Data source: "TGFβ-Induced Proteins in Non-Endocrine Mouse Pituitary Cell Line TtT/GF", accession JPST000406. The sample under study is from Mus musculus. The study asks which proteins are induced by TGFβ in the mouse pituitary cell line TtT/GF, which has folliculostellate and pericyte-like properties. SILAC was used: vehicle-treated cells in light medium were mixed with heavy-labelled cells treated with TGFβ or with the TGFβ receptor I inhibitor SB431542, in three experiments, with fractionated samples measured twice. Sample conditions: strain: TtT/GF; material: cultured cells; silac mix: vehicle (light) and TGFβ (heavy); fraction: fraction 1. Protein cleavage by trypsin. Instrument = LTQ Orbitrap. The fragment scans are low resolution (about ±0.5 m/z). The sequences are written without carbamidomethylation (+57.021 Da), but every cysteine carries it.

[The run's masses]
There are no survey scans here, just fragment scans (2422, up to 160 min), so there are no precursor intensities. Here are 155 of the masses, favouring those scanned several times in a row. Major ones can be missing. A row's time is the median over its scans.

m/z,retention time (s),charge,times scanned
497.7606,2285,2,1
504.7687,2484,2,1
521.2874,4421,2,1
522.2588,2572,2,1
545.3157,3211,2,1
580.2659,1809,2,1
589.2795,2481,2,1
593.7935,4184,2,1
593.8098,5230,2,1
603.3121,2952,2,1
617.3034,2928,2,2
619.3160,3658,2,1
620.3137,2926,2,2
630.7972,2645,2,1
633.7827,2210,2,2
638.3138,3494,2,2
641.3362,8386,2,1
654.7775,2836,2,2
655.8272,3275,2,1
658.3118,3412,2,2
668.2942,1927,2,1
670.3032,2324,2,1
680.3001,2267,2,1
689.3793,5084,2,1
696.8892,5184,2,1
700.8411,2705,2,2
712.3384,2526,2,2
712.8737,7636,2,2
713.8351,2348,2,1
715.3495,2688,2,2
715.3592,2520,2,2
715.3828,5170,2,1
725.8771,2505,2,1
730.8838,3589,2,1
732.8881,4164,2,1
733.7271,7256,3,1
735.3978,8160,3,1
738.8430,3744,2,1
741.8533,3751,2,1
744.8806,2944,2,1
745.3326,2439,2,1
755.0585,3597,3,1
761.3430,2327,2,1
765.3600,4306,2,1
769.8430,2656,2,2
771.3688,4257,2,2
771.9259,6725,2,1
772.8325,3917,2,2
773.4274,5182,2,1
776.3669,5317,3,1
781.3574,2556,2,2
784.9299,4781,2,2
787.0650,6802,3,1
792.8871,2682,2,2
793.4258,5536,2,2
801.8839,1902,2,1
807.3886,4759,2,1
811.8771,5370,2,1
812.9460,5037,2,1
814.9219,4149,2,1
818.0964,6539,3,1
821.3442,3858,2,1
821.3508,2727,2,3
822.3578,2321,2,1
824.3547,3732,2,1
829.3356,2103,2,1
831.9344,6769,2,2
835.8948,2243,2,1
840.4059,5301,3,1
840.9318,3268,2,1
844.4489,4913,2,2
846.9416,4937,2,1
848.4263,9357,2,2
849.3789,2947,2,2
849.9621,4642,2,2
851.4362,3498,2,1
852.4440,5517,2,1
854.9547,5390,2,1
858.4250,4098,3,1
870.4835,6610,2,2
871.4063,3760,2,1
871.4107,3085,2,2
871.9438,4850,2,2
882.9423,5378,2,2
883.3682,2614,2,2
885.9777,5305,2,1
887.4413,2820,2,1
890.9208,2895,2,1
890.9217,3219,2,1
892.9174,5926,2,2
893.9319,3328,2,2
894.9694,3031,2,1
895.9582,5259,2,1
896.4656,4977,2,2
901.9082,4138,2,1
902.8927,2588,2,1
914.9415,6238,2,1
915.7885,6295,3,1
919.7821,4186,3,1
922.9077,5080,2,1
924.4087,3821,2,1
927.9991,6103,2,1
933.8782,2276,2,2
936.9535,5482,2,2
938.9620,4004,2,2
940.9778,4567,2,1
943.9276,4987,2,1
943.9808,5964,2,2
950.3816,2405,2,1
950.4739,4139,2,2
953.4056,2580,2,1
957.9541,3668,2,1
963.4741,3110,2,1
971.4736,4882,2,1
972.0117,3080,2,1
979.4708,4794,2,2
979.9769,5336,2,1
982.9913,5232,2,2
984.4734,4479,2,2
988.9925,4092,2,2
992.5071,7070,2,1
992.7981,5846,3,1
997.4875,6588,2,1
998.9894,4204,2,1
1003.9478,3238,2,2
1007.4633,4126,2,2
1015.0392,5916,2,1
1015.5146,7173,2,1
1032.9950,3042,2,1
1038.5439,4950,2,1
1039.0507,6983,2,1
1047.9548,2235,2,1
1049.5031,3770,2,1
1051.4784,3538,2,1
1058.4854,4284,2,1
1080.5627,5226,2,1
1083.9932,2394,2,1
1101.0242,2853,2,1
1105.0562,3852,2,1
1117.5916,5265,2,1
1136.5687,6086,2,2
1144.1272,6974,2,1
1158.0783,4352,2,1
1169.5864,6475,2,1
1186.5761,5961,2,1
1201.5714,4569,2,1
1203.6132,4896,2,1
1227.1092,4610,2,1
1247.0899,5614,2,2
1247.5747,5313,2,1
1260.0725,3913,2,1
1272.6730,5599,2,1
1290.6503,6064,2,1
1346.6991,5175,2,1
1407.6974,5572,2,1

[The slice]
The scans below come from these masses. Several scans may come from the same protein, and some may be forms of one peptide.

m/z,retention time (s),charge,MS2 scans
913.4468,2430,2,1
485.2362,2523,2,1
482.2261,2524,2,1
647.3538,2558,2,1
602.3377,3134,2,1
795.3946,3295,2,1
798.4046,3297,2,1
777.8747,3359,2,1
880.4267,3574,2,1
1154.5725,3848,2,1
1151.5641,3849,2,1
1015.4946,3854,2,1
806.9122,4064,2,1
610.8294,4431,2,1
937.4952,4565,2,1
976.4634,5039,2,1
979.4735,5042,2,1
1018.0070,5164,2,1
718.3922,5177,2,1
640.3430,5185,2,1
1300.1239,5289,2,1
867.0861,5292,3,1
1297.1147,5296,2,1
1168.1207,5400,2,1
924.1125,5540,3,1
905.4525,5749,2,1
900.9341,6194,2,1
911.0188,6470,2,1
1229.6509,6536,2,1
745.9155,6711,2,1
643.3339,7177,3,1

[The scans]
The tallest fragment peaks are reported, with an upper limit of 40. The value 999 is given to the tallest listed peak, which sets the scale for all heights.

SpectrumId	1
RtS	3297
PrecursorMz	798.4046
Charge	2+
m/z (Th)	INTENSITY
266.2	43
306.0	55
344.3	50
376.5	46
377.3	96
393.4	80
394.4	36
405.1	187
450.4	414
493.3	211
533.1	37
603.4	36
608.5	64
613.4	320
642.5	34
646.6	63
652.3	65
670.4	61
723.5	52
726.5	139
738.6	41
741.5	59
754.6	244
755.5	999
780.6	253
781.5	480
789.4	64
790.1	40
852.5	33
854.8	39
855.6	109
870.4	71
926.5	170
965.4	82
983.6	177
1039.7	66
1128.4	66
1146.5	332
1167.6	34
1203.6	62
Marked peaks:
450.4 → y(4)
1146.5 → b(10)
613.4 → y(5)
983.6 → b(9)
926.5 → y(8)
726.5 → y(6)
855.6 → y(7)
965.4 → b(9)-H2O
393.4 → y(3)
870.4 → b(8)
1039.7 → y(9)
652.3 → b(6)-H2O
789.4 → prec-H2O^2
1203.6 → b(11)
670.4 → b(6)
741.5 → b(7)
723.5 → b(7)-H2O
1167.6 → y(10)
642.5 → a(6)
852.5 → b(8)-H2O
Hits:
1) EVAEQLAEIYGPDR[+6.0201] (prob. 0.99)

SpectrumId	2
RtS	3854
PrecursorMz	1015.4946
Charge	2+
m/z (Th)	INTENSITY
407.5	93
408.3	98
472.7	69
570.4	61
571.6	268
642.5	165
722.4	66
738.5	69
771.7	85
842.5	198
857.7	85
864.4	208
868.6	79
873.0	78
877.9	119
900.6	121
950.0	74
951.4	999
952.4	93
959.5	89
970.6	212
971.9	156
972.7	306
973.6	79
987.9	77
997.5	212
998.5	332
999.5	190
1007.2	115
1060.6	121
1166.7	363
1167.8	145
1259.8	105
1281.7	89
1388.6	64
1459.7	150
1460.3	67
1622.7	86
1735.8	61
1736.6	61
Marked peaks:
1166.7 → y(10)
571.6 → y(4)
970.6 → y(8)
864.4 → b(7)
842.5 → y(7)
642.5 → y(5)
1459.7 → b(13)
1167.8 → y(10) M+1
1060.6 → b(9)
877.9 → y(15)^2
1259.8 → b(11)
408.3 → y(3)
1281.7 → y(11)
1622.7 → b(14)
771.7 → y(6)
868.6 → y(15)-H2O^2
950.0 → y(16)-H2O^2
1388.6 → b(12)
Hits:
1) LYLEDDDPVQAEAYINR[+6.0201] (prob. 0.99)

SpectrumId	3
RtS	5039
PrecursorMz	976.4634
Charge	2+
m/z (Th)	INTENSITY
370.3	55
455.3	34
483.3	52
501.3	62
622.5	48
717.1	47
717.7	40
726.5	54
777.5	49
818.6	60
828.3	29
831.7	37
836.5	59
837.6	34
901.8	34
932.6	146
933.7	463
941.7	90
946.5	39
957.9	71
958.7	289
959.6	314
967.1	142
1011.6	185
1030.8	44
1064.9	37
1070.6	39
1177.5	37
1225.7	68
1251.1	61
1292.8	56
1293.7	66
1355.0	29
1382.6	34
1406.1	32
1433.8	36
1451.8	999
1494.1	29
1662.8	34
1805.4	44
Marked peaks:
1451.8 → y(13)
1011.6 → y(9)
967.1 → prec-H2O^2
941.7 → b(8)
1225.7 → y(11)
501.3 → b(4)
370.3 → b(3)-H2O
726.5 → y(13)^2
483.3 → b(4)-H2O
777.5 → y(7)
1433.8 → y(13)-H2O
828.3 → b(7)
Hits:
1) EEEIPETISFEMLDAAK (prob. 0.90)

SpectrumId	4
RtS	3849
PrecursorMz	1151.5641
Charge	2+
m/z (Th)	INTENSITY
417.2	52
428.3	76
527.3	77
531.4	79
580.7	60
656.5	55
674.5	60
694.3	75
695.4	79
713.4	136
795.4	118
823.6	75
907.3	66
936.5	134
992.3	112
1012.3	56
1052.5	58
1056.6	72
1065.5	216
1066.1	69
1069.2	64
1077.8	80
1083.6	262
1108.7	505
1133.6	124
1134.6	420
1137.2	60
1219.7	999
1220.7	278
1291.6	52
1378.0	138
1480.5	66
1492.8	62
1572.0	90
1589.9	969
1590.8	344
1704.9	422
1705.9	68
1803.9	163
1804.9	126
Marked peaks:
1219.7 → y(10)
1589.9 → y(14)
1704.9 → y(15)
1590.8 → y(14) M+1
1083.6 → b(11)
1065.5 → y(8)
1803.9 → y(16)
1378.0 → y(12)
713.4 → b(7)
936.5 → y(7)
1804.9 → y(16) M+1
795.4 → y(14)^2
1572.0 → y(14)-H2O
695.4 → b(7)-H2O
531.4 → y(4)
823.6 → y(6)
694.3 → y(5)
1705.9 → y(15) M+1
1492.8 → y(13)
1052.5 → y(19)^2
1012.3 → b(10)
Hits:
1) AQLSVVDPDSAPGEIEYEVQR (prob. 0.99)

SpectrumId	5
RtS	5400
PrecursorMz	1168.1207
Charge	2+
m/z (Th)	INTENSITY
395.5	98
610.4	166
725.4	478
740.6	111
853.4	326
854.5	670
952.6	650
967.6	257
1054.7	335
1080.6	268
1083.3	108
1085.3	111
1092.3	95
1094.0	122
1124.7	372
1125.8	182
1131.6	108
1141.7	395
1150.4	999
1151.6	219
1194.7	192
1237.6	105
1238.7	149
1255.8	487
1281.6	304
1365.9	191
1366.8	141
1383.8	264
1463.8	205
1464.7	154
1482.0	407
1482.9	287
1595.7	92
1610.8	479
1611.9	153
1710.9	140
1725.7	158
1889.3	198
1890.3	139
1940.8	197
Marked peaks:
854.5 → y(7)
952.6 → b(9)
1255.8 → y(11)
1610.8 → b(15)
725.4 → y(6)
1482.0 → b(14)
1141.7 → y(10)
1054.7 → y(9)
853.4 → b(8)
1281.6 → b(12)
1080.6 → b(10)
1383.8 → y(12)
967.6 → y(8)
1463.8 → b(14)-H2O
1940.8 → b(18)
1194.7 → b(11)
1365.9 → y(12)-H2O
610.4 → y(5)
1725.7 → b(16)
1464.7 → b(14)-H2O M+1
1611.9 → b(15) M+1
1238.7 → y(11)-NH3
1366.8 → y(12)-H2O M+1
1710.9 → y(15)
740.6 → b(7)
1237.6 → y(11)-H2O
395.5 → y(3)
1595.7 → y(14)
Hits:
1) VVELLADIVQNSSLEDSQIEK[+6.0201] (prob. 0.99)

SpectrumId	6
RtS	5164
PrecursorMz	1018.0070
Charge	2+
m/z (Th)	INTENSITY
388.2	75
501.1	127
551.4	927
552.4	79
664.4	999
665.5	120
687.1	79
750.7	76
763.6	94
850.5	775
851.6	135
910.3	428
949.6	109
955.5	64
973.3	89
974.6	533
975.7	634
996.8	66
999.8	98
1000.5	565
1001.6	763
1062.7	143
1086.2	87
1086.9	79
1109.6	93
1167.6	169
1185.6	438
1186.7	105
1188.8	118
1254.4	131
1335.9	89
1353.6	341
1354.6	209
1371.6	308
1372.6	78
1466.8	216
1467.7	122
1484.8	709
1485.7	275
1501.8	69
Marked peaks:
664.4 → y(6)
551.4 → y(5)
850.5 → y(8)
1484.8 → b(13)
1185.6 → b(10)
910.3 → y(16)^2
1353.6 → b(12)-H2O
1371.6 → b(12)
1485.7 → b(13) M+1
1466.8 → b(13)-H2O
1354.6 → b(12)-H2O M+1
1167.6 → b(10)-H2O
1062.7 → y(10)
851.6 → y(8) M+1
1467.7 → b(13)-H2O M+1
665.5 → y(6) M+1
949.6 → y(9)
1186.7 → b(10) M+1
763.6 → y(7)
973.3 → b(8)
552.4 → y(5) M+1
1372.6 → b(12) M+1
955.5 → b(8)-H2O
Hits:
1) DTPTQEDWLVSVLPEGSR[+6.0201] (prob. 0.90)

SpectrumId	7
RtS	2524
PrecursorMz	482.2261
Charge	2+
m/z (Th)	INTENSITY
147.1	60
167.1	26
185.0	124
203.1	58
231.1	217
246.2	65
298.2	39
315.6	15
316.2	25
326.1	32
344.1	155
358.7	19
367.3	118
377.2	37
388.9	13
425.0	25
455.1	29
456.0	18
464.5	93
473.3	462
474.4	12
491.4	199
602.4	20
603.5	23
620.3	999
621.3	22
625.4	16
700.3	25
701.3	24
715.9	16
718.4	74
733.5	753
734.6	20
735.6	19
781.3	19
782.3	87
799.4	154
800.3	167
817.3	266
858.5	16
Marked peaks:
620.3 → y(5)
733.5 → y(6)
473.3 → prec-H2O^2
817.3 → b(7)
231.1 → b(2)
491.4 → y(4)
800.3 → b(7)-NH3
344.1 → b(3)
799.4 → b(7)-H2O
367.3 → y(6)^2
718.4 → b(6)
246.2 → y(2)
147.1 → y(1)
203.1 → a(2)
377.2 → y(3)
326.1 → b(3)-H2O
455.1 → b(4)-H2O
316.2 → a(3)
700.3 → b(6)-H2O
425.0 → y(7)^2
621.3 → y(5) M+1
734.6 → y(6) M+1
Hits:
1) DDIENMVK (prob. 0.99)

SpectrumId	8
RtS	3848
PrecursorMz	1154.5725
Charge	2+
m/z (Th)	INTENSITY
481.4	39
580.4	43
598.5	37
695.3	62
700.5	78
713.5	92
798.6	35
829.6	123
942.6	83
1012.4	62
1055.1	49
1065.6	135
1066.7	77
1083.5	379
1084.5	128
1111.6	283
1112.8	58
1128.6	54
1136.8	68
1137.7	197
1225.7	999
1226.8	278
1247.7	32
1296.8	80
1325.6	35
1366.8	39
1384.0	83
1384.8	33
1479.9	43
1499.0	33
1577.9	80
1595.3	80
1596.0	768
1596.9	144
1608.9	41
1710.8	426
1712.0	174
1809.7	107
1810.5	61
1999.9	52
Relative to scan 4, the neutral mass is about 6.02 Da heavier. The peaks in common include that scan's b(7), b(10) and b(11). Shifted by that mass: that scan's y(5) to 700.5, y(6) to 829.6, y(7) to 942.6, y(10) to 1225.7, y(12) to 1384.0.
Marked peaks:
1225.7 → y(10)
1596.0 → y(14)
1710.8 → y(15)
1083.5 → b(11)
1111.6 → y(9)-NH3
1226.8 → y(10) M+1
1596.9 → y(14) M+1
1065.6 → b(11)-H2O
1084.5 → b(11) M+1
829.6 → y(6)
1809.7 → y(16)
713.5 → b(7)
1384.0 → y(12)
942.6 → y(7)
1296.8 → y(11)
1577.9 → y(14)-H2O
700.5 → y(5)
695.3 → b(7)-H2O
1012.4 → b(10)
1112.8 → y(9)-NH3 M+1
1128.6 → y(9)
1999.9 → b(19)
1055.1 → y(19)^2
1479.9 → b(15)
580.4 → b(6)-H2O
1608.9 → b(16)
481.4 → b(5)-H2O
598.5 → b(6)
798.6 → y(14)^2
1499.0 → y(13)
1384.8 → y(12) M+1
Hits:
1) AQLSVVDPDSAPGEIEYEVQR[+6.0201] (prob. 0.99)

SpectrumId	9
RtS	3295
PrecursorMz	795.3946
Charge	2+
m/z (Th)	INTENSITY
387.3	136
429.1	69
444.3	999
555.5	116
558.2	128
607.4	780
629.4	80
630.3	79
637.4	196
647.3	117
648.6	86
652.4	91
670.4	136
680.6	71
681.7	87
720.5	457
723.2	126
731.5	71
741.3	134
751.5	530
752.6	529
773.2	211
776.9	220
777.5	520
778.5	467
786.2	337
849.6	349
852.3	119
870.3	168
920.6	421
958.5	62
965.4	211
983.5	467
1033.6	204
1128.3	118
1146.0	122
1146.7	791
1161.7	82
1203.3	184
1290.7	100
Against scan 1, the neutral mass is about 6.02 Da lighter. The peaks in common include scan 1's b(6), b(7), b(8), b(9) and b(10). Shifted by that mass: that scan's y(3) to 387.3, y(4) to 444.3, y(5) to 607.4, y(6) to 720.5, y(7) to 849.6.
Marked peaks:
444.3 → y(4)
1146.7 → b(10)
607.4 → y(5)
983.5 → b(9)
720.5 → y(6)
920.6 → y(8)
849.6 → y(7)
786.2 → prec-H2O^2
1033.6 → y(9)
870.3 → b(8)
670.4 → b(6)
387.3 → y(3)
741.3 → b(7)
1290.7 → y(11)
652.4 → b(6)-H2O
681.7 → y(12)^2
1161.7 → y(10)
429.1 → b(4)
Hits:
1) EVAEQLAEIYGPDR (prob. 0.99)

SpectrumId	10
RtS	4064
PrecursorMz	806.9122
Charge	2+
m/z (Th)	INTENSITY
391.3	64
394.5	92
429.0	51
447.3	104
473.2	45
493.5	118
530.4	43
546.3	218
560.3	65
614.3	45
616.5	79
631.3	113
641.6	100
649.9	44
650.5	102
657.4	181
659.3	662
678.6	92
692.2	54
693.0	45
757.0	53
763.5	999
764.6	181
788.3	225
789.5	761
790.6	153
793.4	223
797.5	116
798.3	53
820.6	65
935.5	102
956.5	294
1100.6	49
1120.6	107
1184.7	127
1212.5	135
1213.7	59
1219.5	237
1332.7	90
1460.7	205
Marked peaks:
956.5 → y(8)
1219.5 → b(11)
793.4 → y(7)
1460.7 → b(13)
657.4 → b(6)
1184.7 → y(10)
493.5 → y(4)
1120.6 → b(10)
935.5 → b(8)
394.5 → y(3)
678.6 → y(6)
1332.7 → b(12)
820.6 → b(7)
Hits:
1) DLAEDLYDGQVLQK[+6.0201] (prob. 0.99)

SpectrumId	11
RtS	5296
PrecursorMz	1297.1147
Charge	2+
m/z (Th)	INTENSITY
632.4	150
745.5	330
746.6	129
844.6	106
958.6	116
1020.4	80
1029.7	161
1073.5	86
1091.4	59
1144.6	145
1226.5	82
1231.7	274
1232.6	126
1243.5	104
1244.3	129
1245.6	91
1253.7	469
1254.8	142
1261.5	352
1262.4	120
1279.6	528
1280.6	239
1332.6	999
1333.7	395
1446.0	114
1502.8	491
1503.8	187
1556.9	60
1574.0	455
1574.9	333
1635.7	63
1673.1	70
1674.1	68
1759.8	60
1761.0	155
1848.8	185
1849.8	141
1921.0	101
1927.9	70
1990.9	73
Marked peaks:
1332.6 → y(12)
1502.8 → y(14)
1574.0 → y(15)
1333.7 → y(12) M+1
1261.5 → b(12)
1574.9 → y(15) M+1
745.5 → y(6)
1231.7 → y(11)
1503.8 → y(14) M+1
1848.8 → b(18)
1029.7 → y(9)
632.4 → y(5)
1144.6 → y(10)
1849.8 → b(18) M+1
746.6 → y(6) M+1
1232.6 → y(11) M+1
1262.4 → b(12) M+1
958.6 → y(8)
1446.0 → y(13)
844.6 → y(7)
1243.5 → b(12)-H2O
1073.5 → b(10)-H2O
1020.4 → b(9)
1990.9 → y(19)
1673.1 → y(16)
1674.1 → y(16) M+1
1635.7 → b(16)
1556.9 → y(15)-NH3
1759.8 → y(17)
1091.4 → b(10)
Hits:
1) LNEDMACSVAGITSDANVLTNELR (prob. 0.99)

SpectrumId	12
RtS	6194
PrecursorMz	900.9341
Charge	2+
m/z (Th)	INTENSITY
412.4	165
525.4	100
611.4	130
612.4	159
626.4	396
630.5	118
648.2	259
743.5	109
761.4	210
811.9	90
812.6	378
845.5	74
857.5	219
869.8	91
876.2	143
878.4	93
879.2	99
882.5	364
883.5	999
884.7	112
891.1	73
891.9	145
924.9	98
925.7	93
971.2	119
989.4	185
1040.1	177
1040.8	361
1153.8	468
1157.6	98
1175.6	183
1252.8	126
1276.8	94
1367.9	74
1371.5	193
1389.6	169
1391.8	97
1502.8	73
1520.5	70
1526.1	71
Marked peaks:
1153.8 → y(9)
626.4 → y(5)
812.6 → y(6)
1040.8 → y(8)
648.2 → b(6)
761.4 → b(7)
989.4 → b(9)
1175.6 → b(10)
1389.6 → b(12)
412.4 → y(3)
891.9 → prec-H2O^2
876.2 → b(8)
1252.8 → y(10)
630.5 → b(6)-H2O
743.5 → b(7)-H2O
525.4 → y(4)
1157.6 → b(10)-H2O
1276.8 → b(11)
1367.9 → y(11)
1502.8 → b(13)-H2O
1526.1 → y(13)
1520.5 → b(13)
Hits:
1) DCGTDVLDLWTLMQK[+6.0201] (prob. 0.99)

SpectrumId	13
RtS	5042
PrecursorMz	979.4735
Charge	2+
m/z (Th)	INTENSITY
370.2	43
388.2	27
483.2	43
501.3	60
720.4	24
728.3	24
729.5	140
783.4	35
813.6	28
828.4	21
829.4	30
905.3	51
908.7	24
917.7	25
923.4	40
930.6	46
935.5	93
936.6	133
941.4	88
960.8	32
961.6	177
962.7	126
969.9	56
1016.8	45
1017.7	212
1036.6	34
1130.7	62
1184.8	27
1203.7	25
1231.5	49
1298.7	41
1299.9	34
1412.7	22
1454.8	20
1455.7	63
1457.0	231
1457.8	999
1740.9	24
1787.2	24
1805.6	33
Relative to scan 3, the neutral mass is about 6.02 Da heavier. Recurring here: scan 3's b(4), b(7) and b(8). Moved by the same mass, divided by the ion's charge: that scan's y(7) to 783.4, y(9) to 1017.7, y(11) to 1231.5, y(13) to 1457.8, y(13)^2 to 729.5.
Marked peaks:
1457.8 → y(13)
1017.7 → y(9)
729.5 → y(13)^2
941.4 → b(8)
1130.7 → y(10)
501.3 → b(4)
1231.5 → y(11)
930.6 → y(8)
370.2 → b(3)-H2O
483.2 → b(4)-H2O
923.4 → b(8)-H2O
783.4 → y(7)
388.2 → b(3)
720.4 → y(13)-H2O^2
828.4 → b(7)
Hits:
1) EEEIPETISFEMLDAAK[+6.0201] (prob. 0.99)

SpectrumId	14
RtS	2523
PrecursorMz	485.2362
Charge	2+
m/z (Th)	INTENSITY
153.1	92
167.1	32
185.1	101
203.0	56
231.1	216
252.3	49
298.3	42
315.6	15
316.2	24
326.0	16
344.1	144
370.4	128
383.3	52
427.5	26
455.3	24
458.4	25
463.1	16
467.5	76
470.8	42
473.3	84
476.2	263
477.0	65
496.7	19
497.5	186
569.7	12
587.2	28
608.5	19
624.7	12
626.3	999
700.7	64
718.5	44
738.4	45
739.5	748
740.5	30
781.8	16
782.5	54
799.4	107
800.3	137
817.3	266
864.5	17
Against scan 7, this peptide measures about 6.02 Da heavier. The peaks in common include that scan's b(2), b(3), b(6) and b(7). Moved by the same mass: scan 7's y(1) to 153.1, y(2) to 252.3, y(3) to 383.3, y(4) to 497.5, y(5) to 626.3.
Marked peaks:
626.3 → y(5)
739.5 → y(6)
817.3 → b(7)
476.2 → prec-H2O^2
231.1 → b(2)
497.5 → y(4)
344.1 → b(3)
800.3 → b(7)-NH3
370.4 → y(6)^2
799.4 → b(7)-H2O
153.1 → y(1)
473.3 → b(4)
203.0 → a(2)
383.3 → y(3)
252.3 → y(2)
718.5 → b(6)
740.5 → y(6) M+1
587.2 → b(5)
316.2 → a(3)
455.3 → b(4)-H2O
Hits:
1) DDIENMVK[+6.0201] (prob. 0.99)

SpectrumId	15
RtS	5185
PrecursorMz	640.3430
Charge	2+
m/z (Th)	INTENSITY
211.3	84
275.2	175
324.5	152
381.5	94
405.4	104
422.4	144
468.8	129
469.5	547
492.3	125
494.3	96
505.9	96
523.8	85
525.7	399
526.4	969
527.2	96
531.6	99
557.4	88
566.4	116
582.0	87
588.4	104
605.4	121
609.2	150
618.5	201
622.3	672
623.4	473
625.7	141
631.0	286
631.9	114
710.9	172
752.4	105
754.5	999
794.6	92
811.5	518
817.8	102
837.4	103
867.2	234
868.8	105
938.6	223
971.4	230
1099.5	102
Marked peaks:
754.5 → b(7)
526.4 → y(4) or y(9)^2
622.3 → y(5)-NH3
469.5 → y(3) or y(8)^2
811.5 → b(8)
867.2 → y(7)
971.4 → b(9)
938.6 → y(8)
752.4 → y(6)
1099.5 → b(10)
211.3 → b(2)-H2O
Hits:
1) DLLADLIGCQR[+6.0201] (prob. 0.99)

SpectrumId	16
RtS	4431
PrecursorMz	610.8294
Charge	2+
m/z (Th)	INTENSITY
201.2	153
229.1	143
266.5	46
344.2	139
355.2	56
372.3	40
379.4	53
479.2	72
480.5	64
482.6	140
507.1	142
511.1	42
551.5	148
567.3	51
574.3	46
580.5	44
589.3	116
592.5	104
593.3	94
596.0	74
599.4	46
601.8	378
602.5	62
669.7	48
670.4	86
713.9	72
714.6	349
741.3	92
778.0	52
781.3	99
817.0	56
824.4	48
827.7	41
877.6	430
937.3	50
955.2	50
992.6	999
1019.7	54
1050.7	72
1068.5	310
Marked peaks:
992.6 → y(8)
877.6 → y(7)
601.8 → prec-H2O^2
714.6 → y(6)
1068.5 → b(9)
201.2 → a(2)
551.5 → y(5)
229.1 → b(2)
507.1 → b(4)
344.2 → b(3)
741.3 → b(6)
670.4 → b(5)
479.2 → a(4)
1050.7 → b(9)-H2O
480.5 → y(4)
379.4 → y(3)
824.4 → b(7)-H2O
266.5 → y(2)
Hits:
1) DLDYYATLLK[+6.0201] (prob. 0.99)

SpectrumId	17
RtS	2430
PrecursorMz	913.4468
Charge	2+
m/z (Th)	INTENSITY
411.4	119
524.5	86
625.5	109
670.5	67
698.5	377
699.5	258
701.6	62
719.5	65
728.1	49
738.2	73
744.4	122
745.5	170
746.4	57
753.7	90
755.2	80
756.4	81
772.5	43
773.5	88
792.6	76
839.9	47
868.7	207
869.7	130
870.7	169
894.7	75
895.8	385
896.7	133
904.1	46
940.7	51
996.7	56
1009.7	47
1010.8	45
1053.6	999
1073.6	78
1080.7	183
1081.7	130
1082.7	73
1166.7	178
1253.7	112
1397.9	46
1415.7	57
Marked peaks:
1053.6 → y(9)
868.7 → y(7)
1166.7 → y(10)
745.5 → a(7)
869.7 → y(7) M+1
411.4 → y(3)
1253.7 → y(11)
625.5 → y(5)
753.7 → y(6)
773.5 → b(7)
524.5 → y(4)
756.4 → b(7)-NH3
1073.6 → b(10)
792.6 → y(14)^2
1415.7 → b(13)
996.7 → y(8)
940.7 → b(9)-H2O
728.1 → y(13)^2
1397.9 → b(13)-H2O
Hits:
1) LEESNSIGQDQTLTER[+6.0201] (prob. 0.99)

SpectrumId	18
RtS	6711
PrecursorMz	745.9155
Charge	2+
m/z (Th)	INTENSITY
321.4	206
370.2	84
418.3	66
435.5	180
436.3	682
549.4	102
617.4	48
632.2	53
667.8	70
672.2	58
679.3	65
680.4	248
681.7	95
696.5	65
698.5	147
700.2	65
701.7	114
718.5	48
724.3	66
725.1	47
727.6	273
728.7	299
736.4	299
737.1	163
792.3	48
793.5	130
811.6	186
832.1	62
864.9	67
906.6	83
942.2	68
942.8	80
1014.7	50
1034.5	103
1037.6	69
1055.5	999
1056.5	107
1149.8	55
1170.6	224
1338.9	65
Marked peaks:
1055.5 → b(9)
436.3 → y(4)
680.4 → y(6) or b(6)-H2O
1170.6 → b(10)
321.4 → y(3)
811.6 → b(7)
737.1 → prec-H2O^2
698.5 → b(6)
793.5 → y(7)
1056.5 → b(9) M+1
1034.5 → y(9)
549.4 → y(5)
906.6 → y(8)
942.8 → b(8)
1037.6 → b(9)-H2O
418.3 → y(4)-H2O
1338.9 → b(12)
1149.8 → y(10)
632.2 → y(11)^2
Hits:
1) DLLDQILMLDPAK[+6.0201] (prob. 0.99)

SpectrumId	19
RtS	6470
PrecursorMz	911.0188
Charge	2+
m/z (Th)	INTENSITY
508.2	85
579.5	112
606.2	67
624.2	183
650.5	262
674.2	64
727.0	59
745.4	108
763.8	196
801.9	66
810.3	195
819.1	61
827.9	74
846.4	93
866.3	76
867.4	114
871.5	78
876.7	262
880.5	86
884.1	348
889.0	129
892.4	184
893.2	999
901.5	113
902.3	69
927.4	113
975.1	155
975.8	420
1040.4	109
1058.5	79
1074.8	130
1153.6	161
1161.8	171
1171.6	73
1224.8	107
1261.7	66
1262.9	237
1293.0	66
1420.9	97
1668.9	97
Marked peaks:
650.5 → y(5)
876.7 → y(7)
1262.9 → y(10)
763.8 → y(6)
579.5 → y(4)
1224.8 → b(11)-H2O
1058.5 → b(9)
902.3 → prec-H2O^2
Hits:
1) QSLETICLLLAYKIR (prob. 0.90)

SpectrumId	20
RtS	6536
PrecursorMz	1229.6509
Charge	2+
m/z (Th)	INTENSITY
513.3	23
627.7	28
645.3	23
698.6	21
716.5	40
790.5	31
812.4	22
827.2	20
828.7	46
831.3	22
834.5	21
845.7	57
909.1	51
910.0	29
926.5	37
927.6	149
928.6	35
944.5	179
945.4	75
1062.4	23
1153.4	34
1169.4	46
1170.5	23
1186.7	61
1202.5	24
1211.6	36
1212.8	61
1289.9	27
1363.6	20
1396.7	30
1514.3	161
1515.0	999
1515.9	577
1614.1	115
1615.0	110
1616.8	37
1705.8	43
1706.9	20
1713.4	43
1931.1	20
Marked peaks:
1515.0 → y(16)
1515.9 → y(16) M+1
944.5 → b(9)
927.6 → b(9)-NH3
1614.1 → y(17)
1615.0 → y(17) M+1
945.4 → b(9) M+1
1169.4 → b(12)
926.5 → b(9)-H2O
928.6 → b(9)-NH3 M+1
1396.7 → b(15)
1289.9 → y(13)
1170.5 → b(12) M+1
834.5 → y(8)
827.2 → b(8)-H2O
Hits:
1) NAIDDGCVVPGAGAVEVALAEALIK[+6.0201] (prob. 0.90)

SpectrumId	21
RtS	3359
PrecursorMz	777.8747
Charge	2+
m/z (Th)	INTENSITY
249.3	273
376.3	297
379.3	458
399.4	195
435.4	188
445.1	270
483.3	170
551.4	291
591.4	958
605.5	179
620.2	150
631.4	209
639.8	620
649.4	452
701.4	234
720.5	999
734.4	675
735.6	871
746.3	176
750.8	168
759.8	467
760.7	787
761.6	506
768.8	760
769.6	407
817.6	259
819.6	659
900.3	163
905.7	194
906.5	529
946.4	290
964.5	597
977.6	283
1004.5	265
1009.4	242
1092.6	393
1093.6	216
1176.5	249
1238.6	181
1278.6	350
Marked peaks:
720.5 → y(6)
591.4 → y(5)
768.8 → prec-H2O^2
819.6 → y(7)
639.8 → y(11)^2
964.5 → b(8)
906.5 → y(8)
379.3 → y(3)
649.4 → b(5)
1092.6 → y(10)
1278.6 → y(11)
946.4 → b(8)-H2O
977.6 → y(9)
249.3 → a(2)
817.6 → b(7)-H2O
1176.5 → b(10)
1093.6 → y(10) M+1
631.4 → b(5)-H2O
435.4 → a(3)
Hits:
1) YLWDASVEPDPEK[+6.0201] (prob. 0.99)

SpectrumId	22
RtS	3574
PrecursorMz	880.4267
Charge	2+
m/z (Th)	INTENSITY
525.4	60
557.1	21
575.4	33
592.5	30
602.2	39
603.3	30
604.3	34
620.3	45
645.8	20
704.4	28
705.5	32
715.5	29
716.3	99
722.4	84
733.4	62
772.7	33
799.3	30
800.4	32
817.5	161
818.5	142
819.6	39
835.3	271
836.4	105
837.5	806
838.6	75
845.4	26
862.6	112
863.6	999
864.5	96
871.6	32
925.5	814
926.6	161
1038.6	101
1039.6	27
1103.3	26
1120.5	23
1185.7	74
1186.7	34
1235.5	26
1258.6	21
Marked peaks:
925.5 → y(8)
926.6 → y(8) M+1
817.5 → b(7)-H2O
1038.6 → y(9)
722.4 → b(6)
1185.7 → y(10)
525.4 → y(4)
1186.7 → y(10) M+1
772.7 → y(13)^2
575.4 → b(5)
871.6 → prec-H2O^2
705.5 → b(6)-NH3
704.4 → b(6)-H2O
1039.6 → y(9) M+1
1235.5 → b(11)
1120.5 → b(10)
Hits:
1) TDQTEFIPSTDPFQK[+6.0201] (prob. 0.90)

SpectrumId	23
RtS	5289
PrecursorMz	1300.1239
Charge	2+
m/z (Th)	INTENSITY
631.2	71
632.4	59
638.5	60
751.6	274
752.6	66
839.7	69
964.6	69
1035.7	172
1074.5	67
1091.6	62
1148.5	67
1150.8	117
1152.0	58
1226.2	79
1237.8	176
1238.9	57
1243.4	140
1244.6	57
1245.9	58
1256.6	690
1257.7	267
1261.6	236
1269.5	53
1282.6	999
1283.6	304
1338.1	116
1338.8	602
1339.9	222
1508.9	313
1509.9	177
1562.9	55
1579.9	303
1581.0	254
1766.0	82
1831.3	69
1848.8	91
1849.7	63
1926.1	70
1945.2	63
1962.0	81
Relative to scan 11, the neutral mass is about 6.02 Da heavier. Shared peaks include scan 11's b(10), b(12) and b(18). Shifted by that mass: that scan's y(5) to 638.5, y(6) to 751.6, y(8) to 964.6, y(9) to 1035.7, y(10) to 1150.8.
Marked peaks:
1338.8 → y(12)
1508.9 → y(14)
1579.9 → y(15)
751.6 → y(6)
1581.0 → y(15) M+1
1261.6 → b(12)
1339.9 → y(12) M+1
1509.9 → y(14) M+1
1237.8 → y(11)
1035.7 → y(9)
1150.8 → y(10)
1848.8 → b(18)
1766.0 → y(17)
1962.0 → b(19)
1926.1 → y(18)
964.6 → y(8)
1074.5 → b(10)-NH3
1148.5 → b(11)
752.6 → y(6) M+1
1849.7 → b(18) M+1
1091.6 → b(10)
638.5 → y(5)
1152.0 → y(10) M+1
1244.6 → b(12)-NH3
1238.9 → y(11) M+1
1562.9 → y(15)-NH3
Hits:
1) LNEDMACSVAGITSDANVLTNELR[+6.0201] (prob. 0.99)

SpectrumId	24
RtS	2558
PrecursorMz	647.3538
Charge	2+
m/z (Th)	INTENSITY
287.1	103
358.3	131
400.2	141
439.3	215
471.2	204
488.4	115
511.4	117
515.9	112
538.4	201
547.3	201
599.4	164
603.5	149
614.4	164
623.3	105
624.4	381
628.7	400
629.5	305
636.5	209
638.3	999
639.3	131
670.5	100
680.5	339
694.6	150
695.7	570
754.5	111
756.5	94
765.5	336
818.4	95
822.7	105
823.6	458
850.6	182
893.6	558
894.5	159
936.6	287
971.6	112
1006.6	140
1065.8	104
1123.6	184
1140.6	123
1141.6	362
Marked peaks:
638.3 → prec-H2O^2
695.7 → y(7)
823.6 → y(8)
624.4 → y(6)
1141.6 → b(11)
936.6 → y(9)
471.2 → b(4)
1123.6 → b(11)-H2O
599.4 → b(5)
358.3 → b(3)
971.6 → b(9)
1065.8 → y(10)
670.5 → b(6)
Hits:
1) LDELQASDVAVK[+6.0201] (prob. 0.99)

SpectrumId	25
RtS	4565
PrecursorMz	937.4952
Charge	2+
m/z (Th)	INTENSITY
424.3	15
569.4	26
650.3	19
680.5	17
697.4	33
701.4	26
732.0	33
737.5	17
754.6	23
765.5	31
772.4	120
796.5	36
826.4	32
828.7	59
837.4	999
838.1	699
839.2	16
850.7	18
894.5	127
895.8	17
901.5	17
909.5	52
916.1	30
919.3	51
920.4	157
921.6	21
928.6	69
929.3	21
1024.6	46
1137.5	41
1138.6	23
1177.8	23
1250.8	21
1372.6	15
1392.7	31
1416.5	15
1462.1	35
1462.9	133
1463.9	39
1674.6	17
Marked peaks:
837.4 → y(15)^2
1462.9 → y(13)
928.6 → prec-H2O^2
909.5 → y(8)
1024.6 → y(9)
1463.9 → y(13) M+1
796.5 → y(7)
697.4 → y(6)
732.0 → y(13)^2
569.4 → y(5)
1177.8 → b(11)
1250.8 → y(11)
737.5 → b(7)
Hits:
1) VTPNPDLLDLVQTADEK[+6.0201] (prob. 0.99)

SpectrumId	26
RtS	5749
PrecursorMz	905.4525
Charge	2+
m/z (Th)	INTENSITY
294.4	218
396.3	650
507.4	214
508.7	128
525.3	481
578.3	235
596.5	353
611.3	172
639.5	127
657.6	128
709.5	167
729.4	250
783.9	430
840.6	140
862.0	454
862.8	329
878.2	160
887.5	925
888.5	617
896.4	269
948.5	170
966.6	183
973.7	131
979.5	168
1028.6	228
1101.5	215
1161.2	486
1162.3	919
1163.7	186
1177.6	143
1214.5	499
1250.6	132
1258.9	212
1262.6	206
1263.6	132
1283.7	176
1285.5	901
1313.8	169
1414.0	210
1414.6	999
Marked peaks:
1414.6 → b(12)
1285.5 → b(11)
396.3 → y(3)
1214.5 → b(10)
525.3 → y(4)
596.5 → y(5)
896.4 → prec-H2O^2
578.3 → y(5)-H2O
1101.5 → b(9)
507.4 → y(4)-H2O
966.6 → y(8)
948.5 → y(8)-H2O
709.5 → y(6)
973.7 → b(8)
Hits:
1) DMLLELEEQLAESQR[+6.0201] (prob. 0.80)

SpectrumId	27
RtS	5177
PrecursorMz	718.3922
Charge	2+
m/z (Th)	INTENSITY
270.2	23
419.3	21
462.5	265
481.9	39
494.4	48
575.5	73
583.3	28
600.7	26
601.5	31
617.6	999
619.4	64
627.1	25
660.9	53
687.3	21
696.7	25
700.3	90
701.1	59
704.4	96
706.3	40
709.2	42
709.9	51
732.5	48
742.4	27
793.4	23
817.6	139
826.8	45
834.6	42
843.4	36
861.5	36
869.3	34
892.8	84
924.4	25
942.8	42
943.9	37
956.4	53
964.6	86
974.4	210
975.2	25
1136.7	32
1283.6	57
Marked peaks:
617.6 → y(11)^2
462.5 → y(4)
974.4 → b(9)
817.6 → y(7)
704.4 → y(6)
964.6 → y(8)
575.5 → y(5)
619.4 → b(6)
1283.6 → b(12)
660.9 → y(12)^2
732.5 → b(7)
861.5 → b(8)
843.4 → b(8)-H2O
1136.7 → y(10)
Hits:
1) DSPGDFLELPIVK[+6.0201] (prob. 0.99)

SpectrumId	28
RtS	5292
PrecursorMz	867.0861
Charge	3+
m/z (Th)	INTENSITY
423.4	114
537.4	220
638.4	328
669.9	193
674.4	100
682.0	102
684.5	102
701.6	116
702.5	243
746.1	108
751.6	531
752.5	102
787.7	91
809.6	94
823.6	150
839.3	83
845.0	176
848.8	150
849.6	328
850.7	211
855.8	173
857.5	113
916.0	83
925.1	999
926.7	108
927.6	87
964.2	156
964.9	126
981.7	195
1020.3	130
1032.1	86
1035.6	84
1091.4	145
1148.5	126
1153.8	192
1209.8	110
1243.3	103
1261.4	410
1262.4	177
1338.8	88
The same neutral mass as scan 23, at another charge and at about the same time. Shared peaks include that scan's b(10), b(11), b(12), y(5), y(6), y(8), y(9) and y(12).
Marked peaks:
925.1 → b(18)^2
751.6 → y(6)
1261.4 → b(12)
638.4 → y(5)
537.4 → y(4)
981.7 → b(19)^2
669.9 → y(12)^2
1153.8 → b(22)^2
1262.4 → b(12) M+1
1091.4 → b(10)
1020.3 → b(9)
1148.5 → b(11)
964.9 → y(8)
423.4 → y(3)
746.1 → y(14)-H2O^2
752.5 → y(6) M+1
682.0 → b(13)^2
674.4 → b(6)
809.6 → b(16)-H2O^2
1338.8 → y(12)
1032.1 → b(20)^2
1035.6 → y(9)
916.0 → b(18)-H2O^2
Hits:
1) LNEDMACSVAGITSDANVLTNELR[+6.0201] (prob. 0.99)

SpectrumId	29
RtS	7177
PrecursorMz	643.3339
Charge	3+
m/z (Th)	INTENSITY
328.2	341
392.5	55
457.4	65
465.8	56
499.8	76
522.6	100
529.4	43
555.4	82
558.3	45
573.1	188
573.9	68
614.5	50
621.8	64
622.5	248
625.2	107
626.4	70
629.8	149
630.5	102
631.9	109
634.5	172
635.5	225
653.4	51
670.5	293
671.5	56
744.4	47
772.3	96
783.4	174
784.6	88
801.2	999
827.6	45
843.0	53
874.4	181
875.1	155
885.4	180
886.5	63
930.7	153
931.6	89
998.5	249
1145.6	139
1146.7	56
Marked peaks:
801.2 → b(14)^2
328.2 → y(2)
670.5 → y(5)
998.5 → b(9)
573.1 → b(10)^2
874.4 → b(15)^2
885.4 → b(8)
783.4 → y(6)
930.7 → y(7)
629.8 → b(11)^2
1145.6 → b(10)
522.6 → y(8)^2
772.3 → b(7)
931.6 → y(7) M+1
555.4 → y(4)
499.8 → b(9)^2
886.5 → b(8) M+1
1146.7 → b(10) M+1
671.5 → y(5) M+1
465.8 → y(7)^2
843.0 → y(14)^2
653.4 → y(5)-NH3
558.3 → b(5)
Hits:
1) DQEGQDVLLFIDNIFR[+6.0201] (prob. 0.99)

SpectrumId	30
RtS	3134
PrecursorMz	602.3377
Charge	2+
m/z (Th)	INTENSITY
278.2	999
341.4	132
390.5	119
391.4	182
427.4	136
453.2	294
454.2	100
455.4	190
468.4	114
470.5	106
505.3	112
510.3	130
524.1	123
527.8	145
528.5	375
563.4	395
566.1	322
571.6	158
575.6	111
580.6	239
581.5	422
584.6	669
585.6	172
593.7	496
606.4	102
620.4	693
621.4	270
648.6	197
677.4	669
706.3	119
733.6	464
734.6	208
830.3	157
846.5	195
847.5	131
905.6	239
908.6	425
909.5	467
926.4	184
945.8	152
Marked peaks:
278.2 → y(2)
620.4 → y(5)
593.7 → prec-H2O^2
733.6 → y(6)
908.6 → b(8)-H2O
453.2 → b(4)-H2O
621.4 → y(5) M+1
734.6 → y(6) M+1
846.5 → y(7)
926.4 → b(8)
391.4 → y(3)
945.8 → y(8)
847.5 → y(7) M+1
505.3 → y(4)
454.2 → b(4)-H2O M+1
Hits:
1) EEVLLDNIPR[+6.0201] (prob. 0.99)

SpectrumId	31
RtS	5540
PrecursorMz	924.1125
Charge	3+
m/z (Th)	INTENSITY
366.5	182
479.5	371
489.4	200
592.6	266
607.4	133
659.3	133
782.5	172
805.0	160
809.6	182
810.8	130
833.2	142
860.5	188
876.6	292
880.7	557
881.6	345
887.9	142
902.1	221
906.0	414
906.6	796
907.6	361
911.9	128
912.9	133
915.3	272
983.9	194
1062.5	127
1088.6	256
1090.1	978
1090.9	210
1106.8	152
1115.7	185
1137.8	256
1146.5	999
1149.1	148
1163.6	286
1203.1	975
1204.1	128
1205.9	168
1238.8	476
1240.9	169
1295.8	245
Marked peaks:
1146.5 → b(21)^2
1090.1 → b(20)^2
1203.1 → b(22)^2
1238.8 → b(23)^2
479.5 → y(4)
876.6 → y(8)
592.6 → y(5)
1137.8 → b(21)-H2O^2
1088.6 → b(9)
1295.8 → b(24)^2
366.5 → y(3)
782.5 → y(15)-H2O^2
833.2 → y(16)-H2O^2
Hits:
1) ELWLGDCDVTNSGCSSLANVLLANR[+6.0201] (prob. 0.90)

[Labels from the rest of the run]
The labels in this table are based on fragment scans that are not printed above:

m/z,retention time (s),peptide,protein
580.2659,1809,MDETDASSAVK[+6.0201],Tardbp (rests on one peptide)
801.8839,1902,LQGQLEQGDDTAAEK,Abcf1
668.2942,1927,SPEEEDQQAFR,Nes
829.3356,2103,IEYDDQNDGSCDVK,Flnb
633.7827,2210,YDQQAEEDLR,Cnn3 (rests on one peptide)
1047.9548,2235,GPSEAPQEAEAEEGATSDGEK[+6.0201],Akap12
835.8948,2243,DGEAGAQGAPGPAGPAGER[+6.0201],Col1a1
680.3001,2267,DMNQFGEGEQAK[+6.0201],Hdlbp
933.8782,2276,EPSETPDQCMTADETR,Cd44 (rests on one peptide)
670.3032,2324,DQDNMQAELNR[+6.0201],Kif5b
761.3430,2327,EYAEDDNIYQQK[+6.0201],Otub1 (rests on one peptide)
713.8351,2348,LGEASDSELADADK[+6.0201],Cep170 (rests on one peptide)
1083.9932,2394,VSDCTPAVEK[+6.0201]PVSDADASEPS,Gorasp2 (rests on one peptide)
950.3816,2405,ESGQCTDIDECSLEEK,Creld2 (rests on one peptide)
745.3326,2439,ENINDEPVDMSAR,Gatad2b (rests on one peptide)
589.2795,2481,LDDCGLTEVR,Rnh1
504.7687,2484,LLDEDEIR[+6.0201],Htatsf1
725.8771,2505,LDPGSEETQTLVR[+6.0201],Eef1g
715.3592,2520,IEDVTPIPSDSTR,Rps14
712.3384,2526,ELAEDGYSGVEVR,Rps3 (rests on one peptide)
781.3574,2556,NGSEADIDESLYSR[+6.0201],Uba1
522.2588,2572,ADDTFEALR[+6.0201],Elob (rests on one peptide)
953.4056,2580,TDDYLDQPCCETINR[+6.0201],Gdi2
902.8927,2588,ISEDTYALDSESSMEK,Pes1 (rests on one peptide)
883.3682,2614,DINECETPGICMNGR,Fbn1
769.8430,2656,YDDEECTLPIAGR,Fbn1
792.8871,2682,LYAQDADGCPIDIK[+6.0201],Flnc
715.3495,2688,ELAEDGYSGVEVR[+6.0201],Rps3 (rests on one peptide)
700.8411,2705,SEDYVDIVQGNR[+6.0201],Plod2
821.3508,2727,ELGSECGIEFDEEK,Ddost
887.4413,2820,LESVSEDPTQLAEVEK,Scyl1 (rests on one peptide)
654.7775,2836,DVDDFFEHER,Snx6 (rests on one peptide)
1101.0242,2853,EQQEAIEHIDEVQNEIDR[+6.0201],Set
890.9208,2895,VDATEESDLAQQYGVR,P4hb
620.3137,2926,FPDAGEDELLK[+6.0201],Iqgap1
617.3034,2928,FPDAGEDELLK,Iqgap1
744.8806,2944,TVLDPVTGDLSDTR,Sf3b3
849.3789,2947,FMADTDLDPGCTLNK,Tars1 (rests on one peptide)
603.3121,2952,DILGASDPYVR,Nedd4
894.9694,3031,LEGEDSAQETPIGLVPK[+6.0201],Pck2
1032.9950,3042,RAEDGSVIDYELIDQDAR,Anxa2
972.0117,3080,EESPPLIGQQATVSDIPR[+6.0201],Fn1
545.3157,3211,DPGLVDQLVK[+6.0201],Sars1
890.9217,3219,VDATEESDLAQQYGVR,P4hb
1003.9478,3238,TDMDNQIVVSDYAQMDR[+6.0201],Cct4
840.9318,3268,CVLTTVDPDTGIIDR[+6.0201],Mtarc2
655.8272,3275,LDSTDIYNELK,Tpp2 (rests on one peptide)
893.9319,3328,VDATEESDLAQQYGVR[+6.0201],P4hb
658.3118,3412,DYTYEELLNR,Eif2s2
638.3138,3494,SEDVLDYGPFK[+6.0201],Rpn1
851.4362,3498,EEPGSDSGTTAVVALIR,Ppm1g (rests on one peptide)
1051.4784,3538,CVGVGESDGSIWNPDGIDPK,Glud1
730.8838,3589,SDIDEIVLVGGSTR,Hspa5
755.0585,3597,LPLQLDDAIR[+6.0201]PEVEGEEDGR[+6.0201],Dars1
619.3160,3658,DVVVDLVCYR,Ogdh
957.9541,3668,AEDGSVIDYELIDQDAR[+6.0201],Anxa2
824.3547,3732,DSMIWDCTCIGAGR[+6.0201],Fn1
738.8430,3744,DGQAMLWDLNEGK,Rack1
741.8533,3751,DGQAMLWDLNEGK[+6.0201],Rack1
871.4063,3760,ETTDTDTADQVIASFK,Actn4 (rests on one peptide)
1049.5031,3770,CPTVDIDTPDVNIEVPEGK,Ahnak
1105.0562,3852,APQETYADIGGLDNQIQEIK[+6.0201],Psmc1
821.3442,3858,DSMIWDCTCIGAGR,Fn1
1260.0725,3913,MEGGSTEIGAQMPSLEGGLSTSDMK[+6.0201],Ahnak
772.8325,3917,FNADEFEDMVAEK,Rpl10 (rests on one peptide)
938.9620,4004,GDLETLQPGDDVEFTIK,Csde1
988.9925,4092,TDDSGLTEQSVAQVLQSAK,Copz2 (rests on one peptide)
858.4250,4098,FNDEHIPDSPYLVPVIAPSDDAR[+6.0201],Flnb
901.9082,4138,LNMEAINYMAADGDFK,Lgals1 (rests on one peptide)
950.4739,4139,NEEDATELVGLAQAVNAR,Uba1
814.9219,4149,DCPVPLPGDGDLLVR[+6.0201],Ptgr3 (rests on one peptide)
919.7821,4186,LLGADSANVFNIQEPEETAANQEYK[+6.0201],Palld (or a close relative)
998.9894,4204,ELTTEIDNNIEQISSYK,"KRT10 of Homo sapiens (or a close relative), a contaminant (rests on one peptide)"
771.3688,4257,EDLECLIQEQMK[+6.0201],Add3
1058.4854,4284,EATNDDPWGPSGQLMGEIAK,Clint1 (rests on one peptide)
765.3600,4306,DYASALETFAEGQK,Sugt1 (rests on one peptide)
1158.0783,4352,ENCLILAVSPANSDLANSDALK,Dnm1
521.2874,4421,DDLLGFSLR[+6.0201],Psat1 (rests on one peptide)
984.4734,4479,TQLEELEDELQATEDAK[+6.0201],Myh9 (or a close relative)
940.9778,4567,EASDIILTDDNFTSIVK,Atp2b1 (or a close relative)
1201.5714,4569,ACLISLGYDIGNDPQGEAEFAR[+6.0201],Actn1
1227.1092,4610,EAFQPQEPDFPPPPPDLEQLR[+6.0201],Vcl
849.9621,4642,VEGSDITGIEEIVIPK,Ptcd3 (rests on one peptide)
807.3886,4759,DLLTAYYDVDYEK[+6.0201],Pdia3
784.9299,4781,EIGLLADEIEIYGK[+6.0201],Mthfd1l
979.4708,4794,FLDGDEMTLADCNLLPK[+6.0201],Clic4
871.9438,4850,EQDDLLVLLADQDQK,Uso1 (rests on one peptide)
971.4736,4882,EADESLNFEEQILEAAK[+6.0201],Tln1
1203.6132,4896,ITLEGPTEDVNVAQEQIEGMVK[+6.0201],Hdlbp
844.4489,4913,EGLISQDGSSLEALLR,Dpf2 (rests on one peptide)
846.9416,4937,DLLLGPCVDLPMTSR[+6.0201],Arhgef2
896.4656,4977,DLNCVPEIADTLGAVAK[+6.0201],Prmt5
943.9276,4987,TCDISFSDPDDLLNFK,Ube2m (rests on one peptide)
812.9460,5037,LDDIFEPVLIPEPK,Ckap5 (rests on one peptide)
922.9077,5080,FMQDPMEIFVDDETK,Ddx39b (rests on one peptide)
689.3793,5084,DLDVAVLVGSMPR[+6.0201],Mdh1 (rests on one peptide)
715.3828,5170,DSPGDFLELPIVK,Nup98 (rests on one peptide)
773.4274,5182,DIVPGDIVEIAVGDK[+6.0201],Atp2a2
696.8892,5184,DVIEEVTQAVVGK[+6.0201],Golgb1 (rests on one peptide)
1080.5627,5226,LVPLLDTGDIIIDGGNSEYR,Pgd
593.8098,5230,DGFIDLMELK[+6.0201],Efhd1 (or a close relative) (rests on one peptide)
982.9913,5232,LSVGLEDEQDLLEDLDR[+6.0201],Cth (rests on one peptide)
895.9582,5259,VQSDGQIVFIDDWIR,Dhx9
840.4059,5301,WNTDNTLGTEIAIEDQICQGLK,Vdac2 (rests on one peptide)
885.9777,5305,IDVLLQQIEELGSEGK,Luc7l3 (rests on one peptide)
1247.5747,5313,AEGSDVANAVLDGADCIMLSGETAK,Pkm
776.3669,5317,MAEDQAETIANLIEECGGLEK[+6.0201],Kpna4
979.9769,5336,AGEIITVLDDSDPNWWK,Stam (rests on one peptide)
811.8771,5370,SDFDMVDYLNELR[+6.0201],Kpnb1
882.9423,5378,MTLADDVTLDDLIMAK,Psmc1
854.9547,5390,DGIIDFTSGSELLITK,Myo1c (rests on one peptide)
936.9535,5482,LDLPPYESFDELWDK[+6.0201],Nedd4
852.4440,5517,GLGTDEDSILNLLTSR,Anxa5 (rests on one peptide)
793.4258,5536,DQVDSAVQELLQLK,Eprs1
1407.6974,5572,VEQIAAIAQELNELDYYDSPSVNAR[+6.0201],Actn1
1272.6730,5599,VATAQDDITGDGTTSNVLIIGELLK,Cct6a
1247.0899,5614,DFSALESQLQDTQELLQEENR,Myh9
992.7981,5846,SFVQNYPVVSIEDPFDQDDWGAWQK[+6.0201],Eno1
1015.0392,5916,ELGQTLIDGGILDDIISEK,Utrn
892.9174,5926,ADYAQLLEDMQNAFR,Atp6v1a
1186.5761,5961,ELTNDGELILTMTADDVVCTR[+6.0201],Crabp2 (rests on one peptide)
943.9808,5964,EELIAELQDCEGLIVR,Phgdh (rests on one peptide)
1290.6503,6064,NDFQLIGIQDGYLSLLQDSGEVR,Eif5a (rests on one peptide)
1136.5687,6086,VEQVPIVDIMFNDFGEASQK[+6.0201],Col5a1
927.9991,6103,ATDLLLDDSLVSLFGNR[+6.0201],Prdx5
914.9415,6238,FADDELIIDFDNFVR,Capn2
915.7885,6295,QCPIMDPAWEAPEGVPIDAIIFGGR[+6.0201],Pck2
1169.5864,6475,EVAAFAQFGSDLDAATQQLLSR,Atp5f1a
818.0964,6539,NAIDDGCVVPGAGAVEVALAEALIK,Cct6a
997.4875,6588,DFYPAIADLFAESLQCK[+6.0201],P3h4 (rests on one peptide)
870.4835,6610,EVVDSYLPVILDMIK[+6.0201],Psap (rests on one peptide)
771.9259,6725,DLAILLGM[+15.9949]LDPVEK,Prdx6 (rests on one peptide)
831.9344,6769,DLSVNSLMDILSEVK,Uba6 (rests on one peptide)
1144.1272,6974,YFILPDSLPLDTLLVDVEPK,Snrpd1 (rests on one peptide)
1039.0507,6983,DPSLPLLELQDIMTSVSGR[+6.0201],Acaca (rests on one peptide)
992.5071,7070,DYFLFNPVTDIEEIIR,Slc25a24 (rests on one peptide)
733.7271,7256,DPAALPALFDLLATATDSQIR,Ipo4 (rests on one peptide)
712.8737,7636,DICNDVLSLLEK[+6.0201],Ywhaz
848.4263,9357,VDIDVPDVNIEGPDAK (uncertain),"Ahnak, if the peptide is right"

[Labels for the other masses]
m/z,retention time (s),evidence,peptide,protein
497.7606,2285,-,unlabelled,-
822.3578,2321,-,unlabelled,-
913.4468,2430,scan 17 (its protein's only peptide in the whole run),LEESNSIGQDQTLTER[+6.0201],Srpk1 (rests on one peptide)
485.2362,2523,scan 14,DDIENMVK[+6.0201],Hspa9
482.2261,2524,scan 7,DDIENMVK,Hspa9
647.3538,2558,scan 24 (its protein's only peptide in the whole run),LDELQASDVAVK[+6.0201],Tpr (rests on one peptide)
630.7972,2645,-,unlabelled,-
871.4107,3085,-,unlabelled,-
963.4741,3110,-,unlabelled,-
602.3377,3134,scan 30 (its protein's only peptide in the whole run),EEVLLDNIPR[+6.0201],Washc5 (rests on one peptide)
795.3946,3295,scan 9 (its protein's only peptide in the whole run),EVAEQLAEIYGPDR,Dpm1 (rests on one peptide)
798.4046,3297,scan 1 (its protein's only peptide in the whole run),EVAEQLAEIYGPDR[+6.0201],Dpm1 (rests on one peptide)
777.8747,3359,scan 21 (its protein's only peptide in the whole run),YLWDASVEPDPEK[+6.0201],Ndufb7 (rests on one peptide)
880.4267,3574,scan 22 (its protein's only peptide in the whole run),TDQTEFIPSTDPFQK[+6.0201],Ccdc134 (rests on one peptide)
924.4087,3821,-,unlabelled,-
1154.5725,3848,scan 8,AQLSVVDPDSAPGEIEYEVQR[+6.0201],Cspg4
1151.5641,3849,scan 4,AQLSVVDPDSAPGEIEYEVQR,Cspg4
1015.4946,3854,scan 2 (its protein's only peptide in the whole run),LYLEDDDPVQAEAYINR[+6.0201],Cops4 (rests on one peptide)
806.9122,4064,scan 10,DLAEDLYDGQVLQK[+6.0201],Parva
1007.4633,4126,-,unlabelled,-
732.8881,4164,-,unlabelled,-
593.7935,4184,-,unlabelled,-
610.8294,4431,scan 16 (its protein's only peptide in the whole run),DLDYYATLLK[+6.0201],Ap1b1 (rests on one peptide)
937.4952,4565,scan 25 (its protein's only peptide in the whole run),VTPNPDLLDLVQTADEK[+6.0201],Synpo (rests on one peptide)
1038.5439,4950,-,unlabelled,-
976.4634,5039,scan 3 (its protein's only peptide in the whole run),EEEIPETISFEMLDAAK,Fam162a (rests on one peptide)
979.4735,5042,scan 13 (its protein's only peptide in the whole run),EEEIPETISFEMLDAAK[+6.0201],Fam162a (rests on one peptide)
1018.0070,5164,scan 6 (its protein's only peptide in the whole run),DTPTQEDWLVSVLPEGSR[+6.0201],Xpnpep1 (rests on one peptide)
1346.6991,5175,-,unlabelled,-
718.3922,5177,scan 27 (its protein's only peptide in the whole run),DSPGDFLELPIVK[+6.0201],Nup98 (rests on one peptide)
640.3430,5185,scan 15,DLLADLIGCQR[+6.0201],Prp4k
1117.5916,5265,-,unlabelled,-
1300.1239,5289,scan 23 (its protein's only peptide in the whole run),LNEDMACSVAGITSDANVLTNELR[+6.0201],Psma4 (rests on one peptide)
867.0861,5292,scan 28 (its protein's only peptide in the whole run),LNEDMACSVAGITSDANVLTNELR[+6.0201],Psma4 (rests on one peptide)
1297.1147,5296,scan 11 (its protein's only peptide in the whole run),LNEDMACSVAGITSDANVLTNELR,Psma4 (rests on one peptide)
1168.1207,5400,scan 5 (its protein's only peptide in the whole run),VVELLADIVQNSSLEDSQIEK[+6.0201],Uqcrc1 (rests on one peptide)
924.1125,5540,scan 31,ELWLGDCDVTNSGCSSLANVLLANR[+6.0201],Rnh1
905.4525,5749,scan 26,DMLLELEEQLAESQR[+6.0201] (uncertain),"Lrrfip1, if the peptide is right"
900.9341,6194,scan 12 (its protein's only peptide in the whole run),DCGTDVLDLWTLMQK[+6.0201],Iah1 (rests on one peptide)
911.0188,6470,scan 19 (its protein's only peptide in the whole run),QSLETICLLLAYKIR,Ppp1ca (rests on one peptide)
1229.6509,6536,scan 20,NAIDDGCVVPGAGAVEVALAEALIK[+6.0201],Cct6a
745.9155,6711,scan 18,DLLDQILMLDPAK[+6.0201],Prp4k
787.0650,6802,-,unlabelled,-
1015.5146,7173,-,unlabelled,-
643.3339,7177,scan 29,DQEGQDVLLFIDNIFR[+6.0201],Atp5f1b
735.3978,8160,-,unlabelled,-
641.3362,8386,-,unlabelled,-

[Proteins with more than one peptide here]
- Scans 15 and 18: 2 peptides of Serine/threonine-protein kinase PRP4 homolog (Prp4k, Q61136). These scans cover residues 954-964 and 978-990 of its 1007 residues.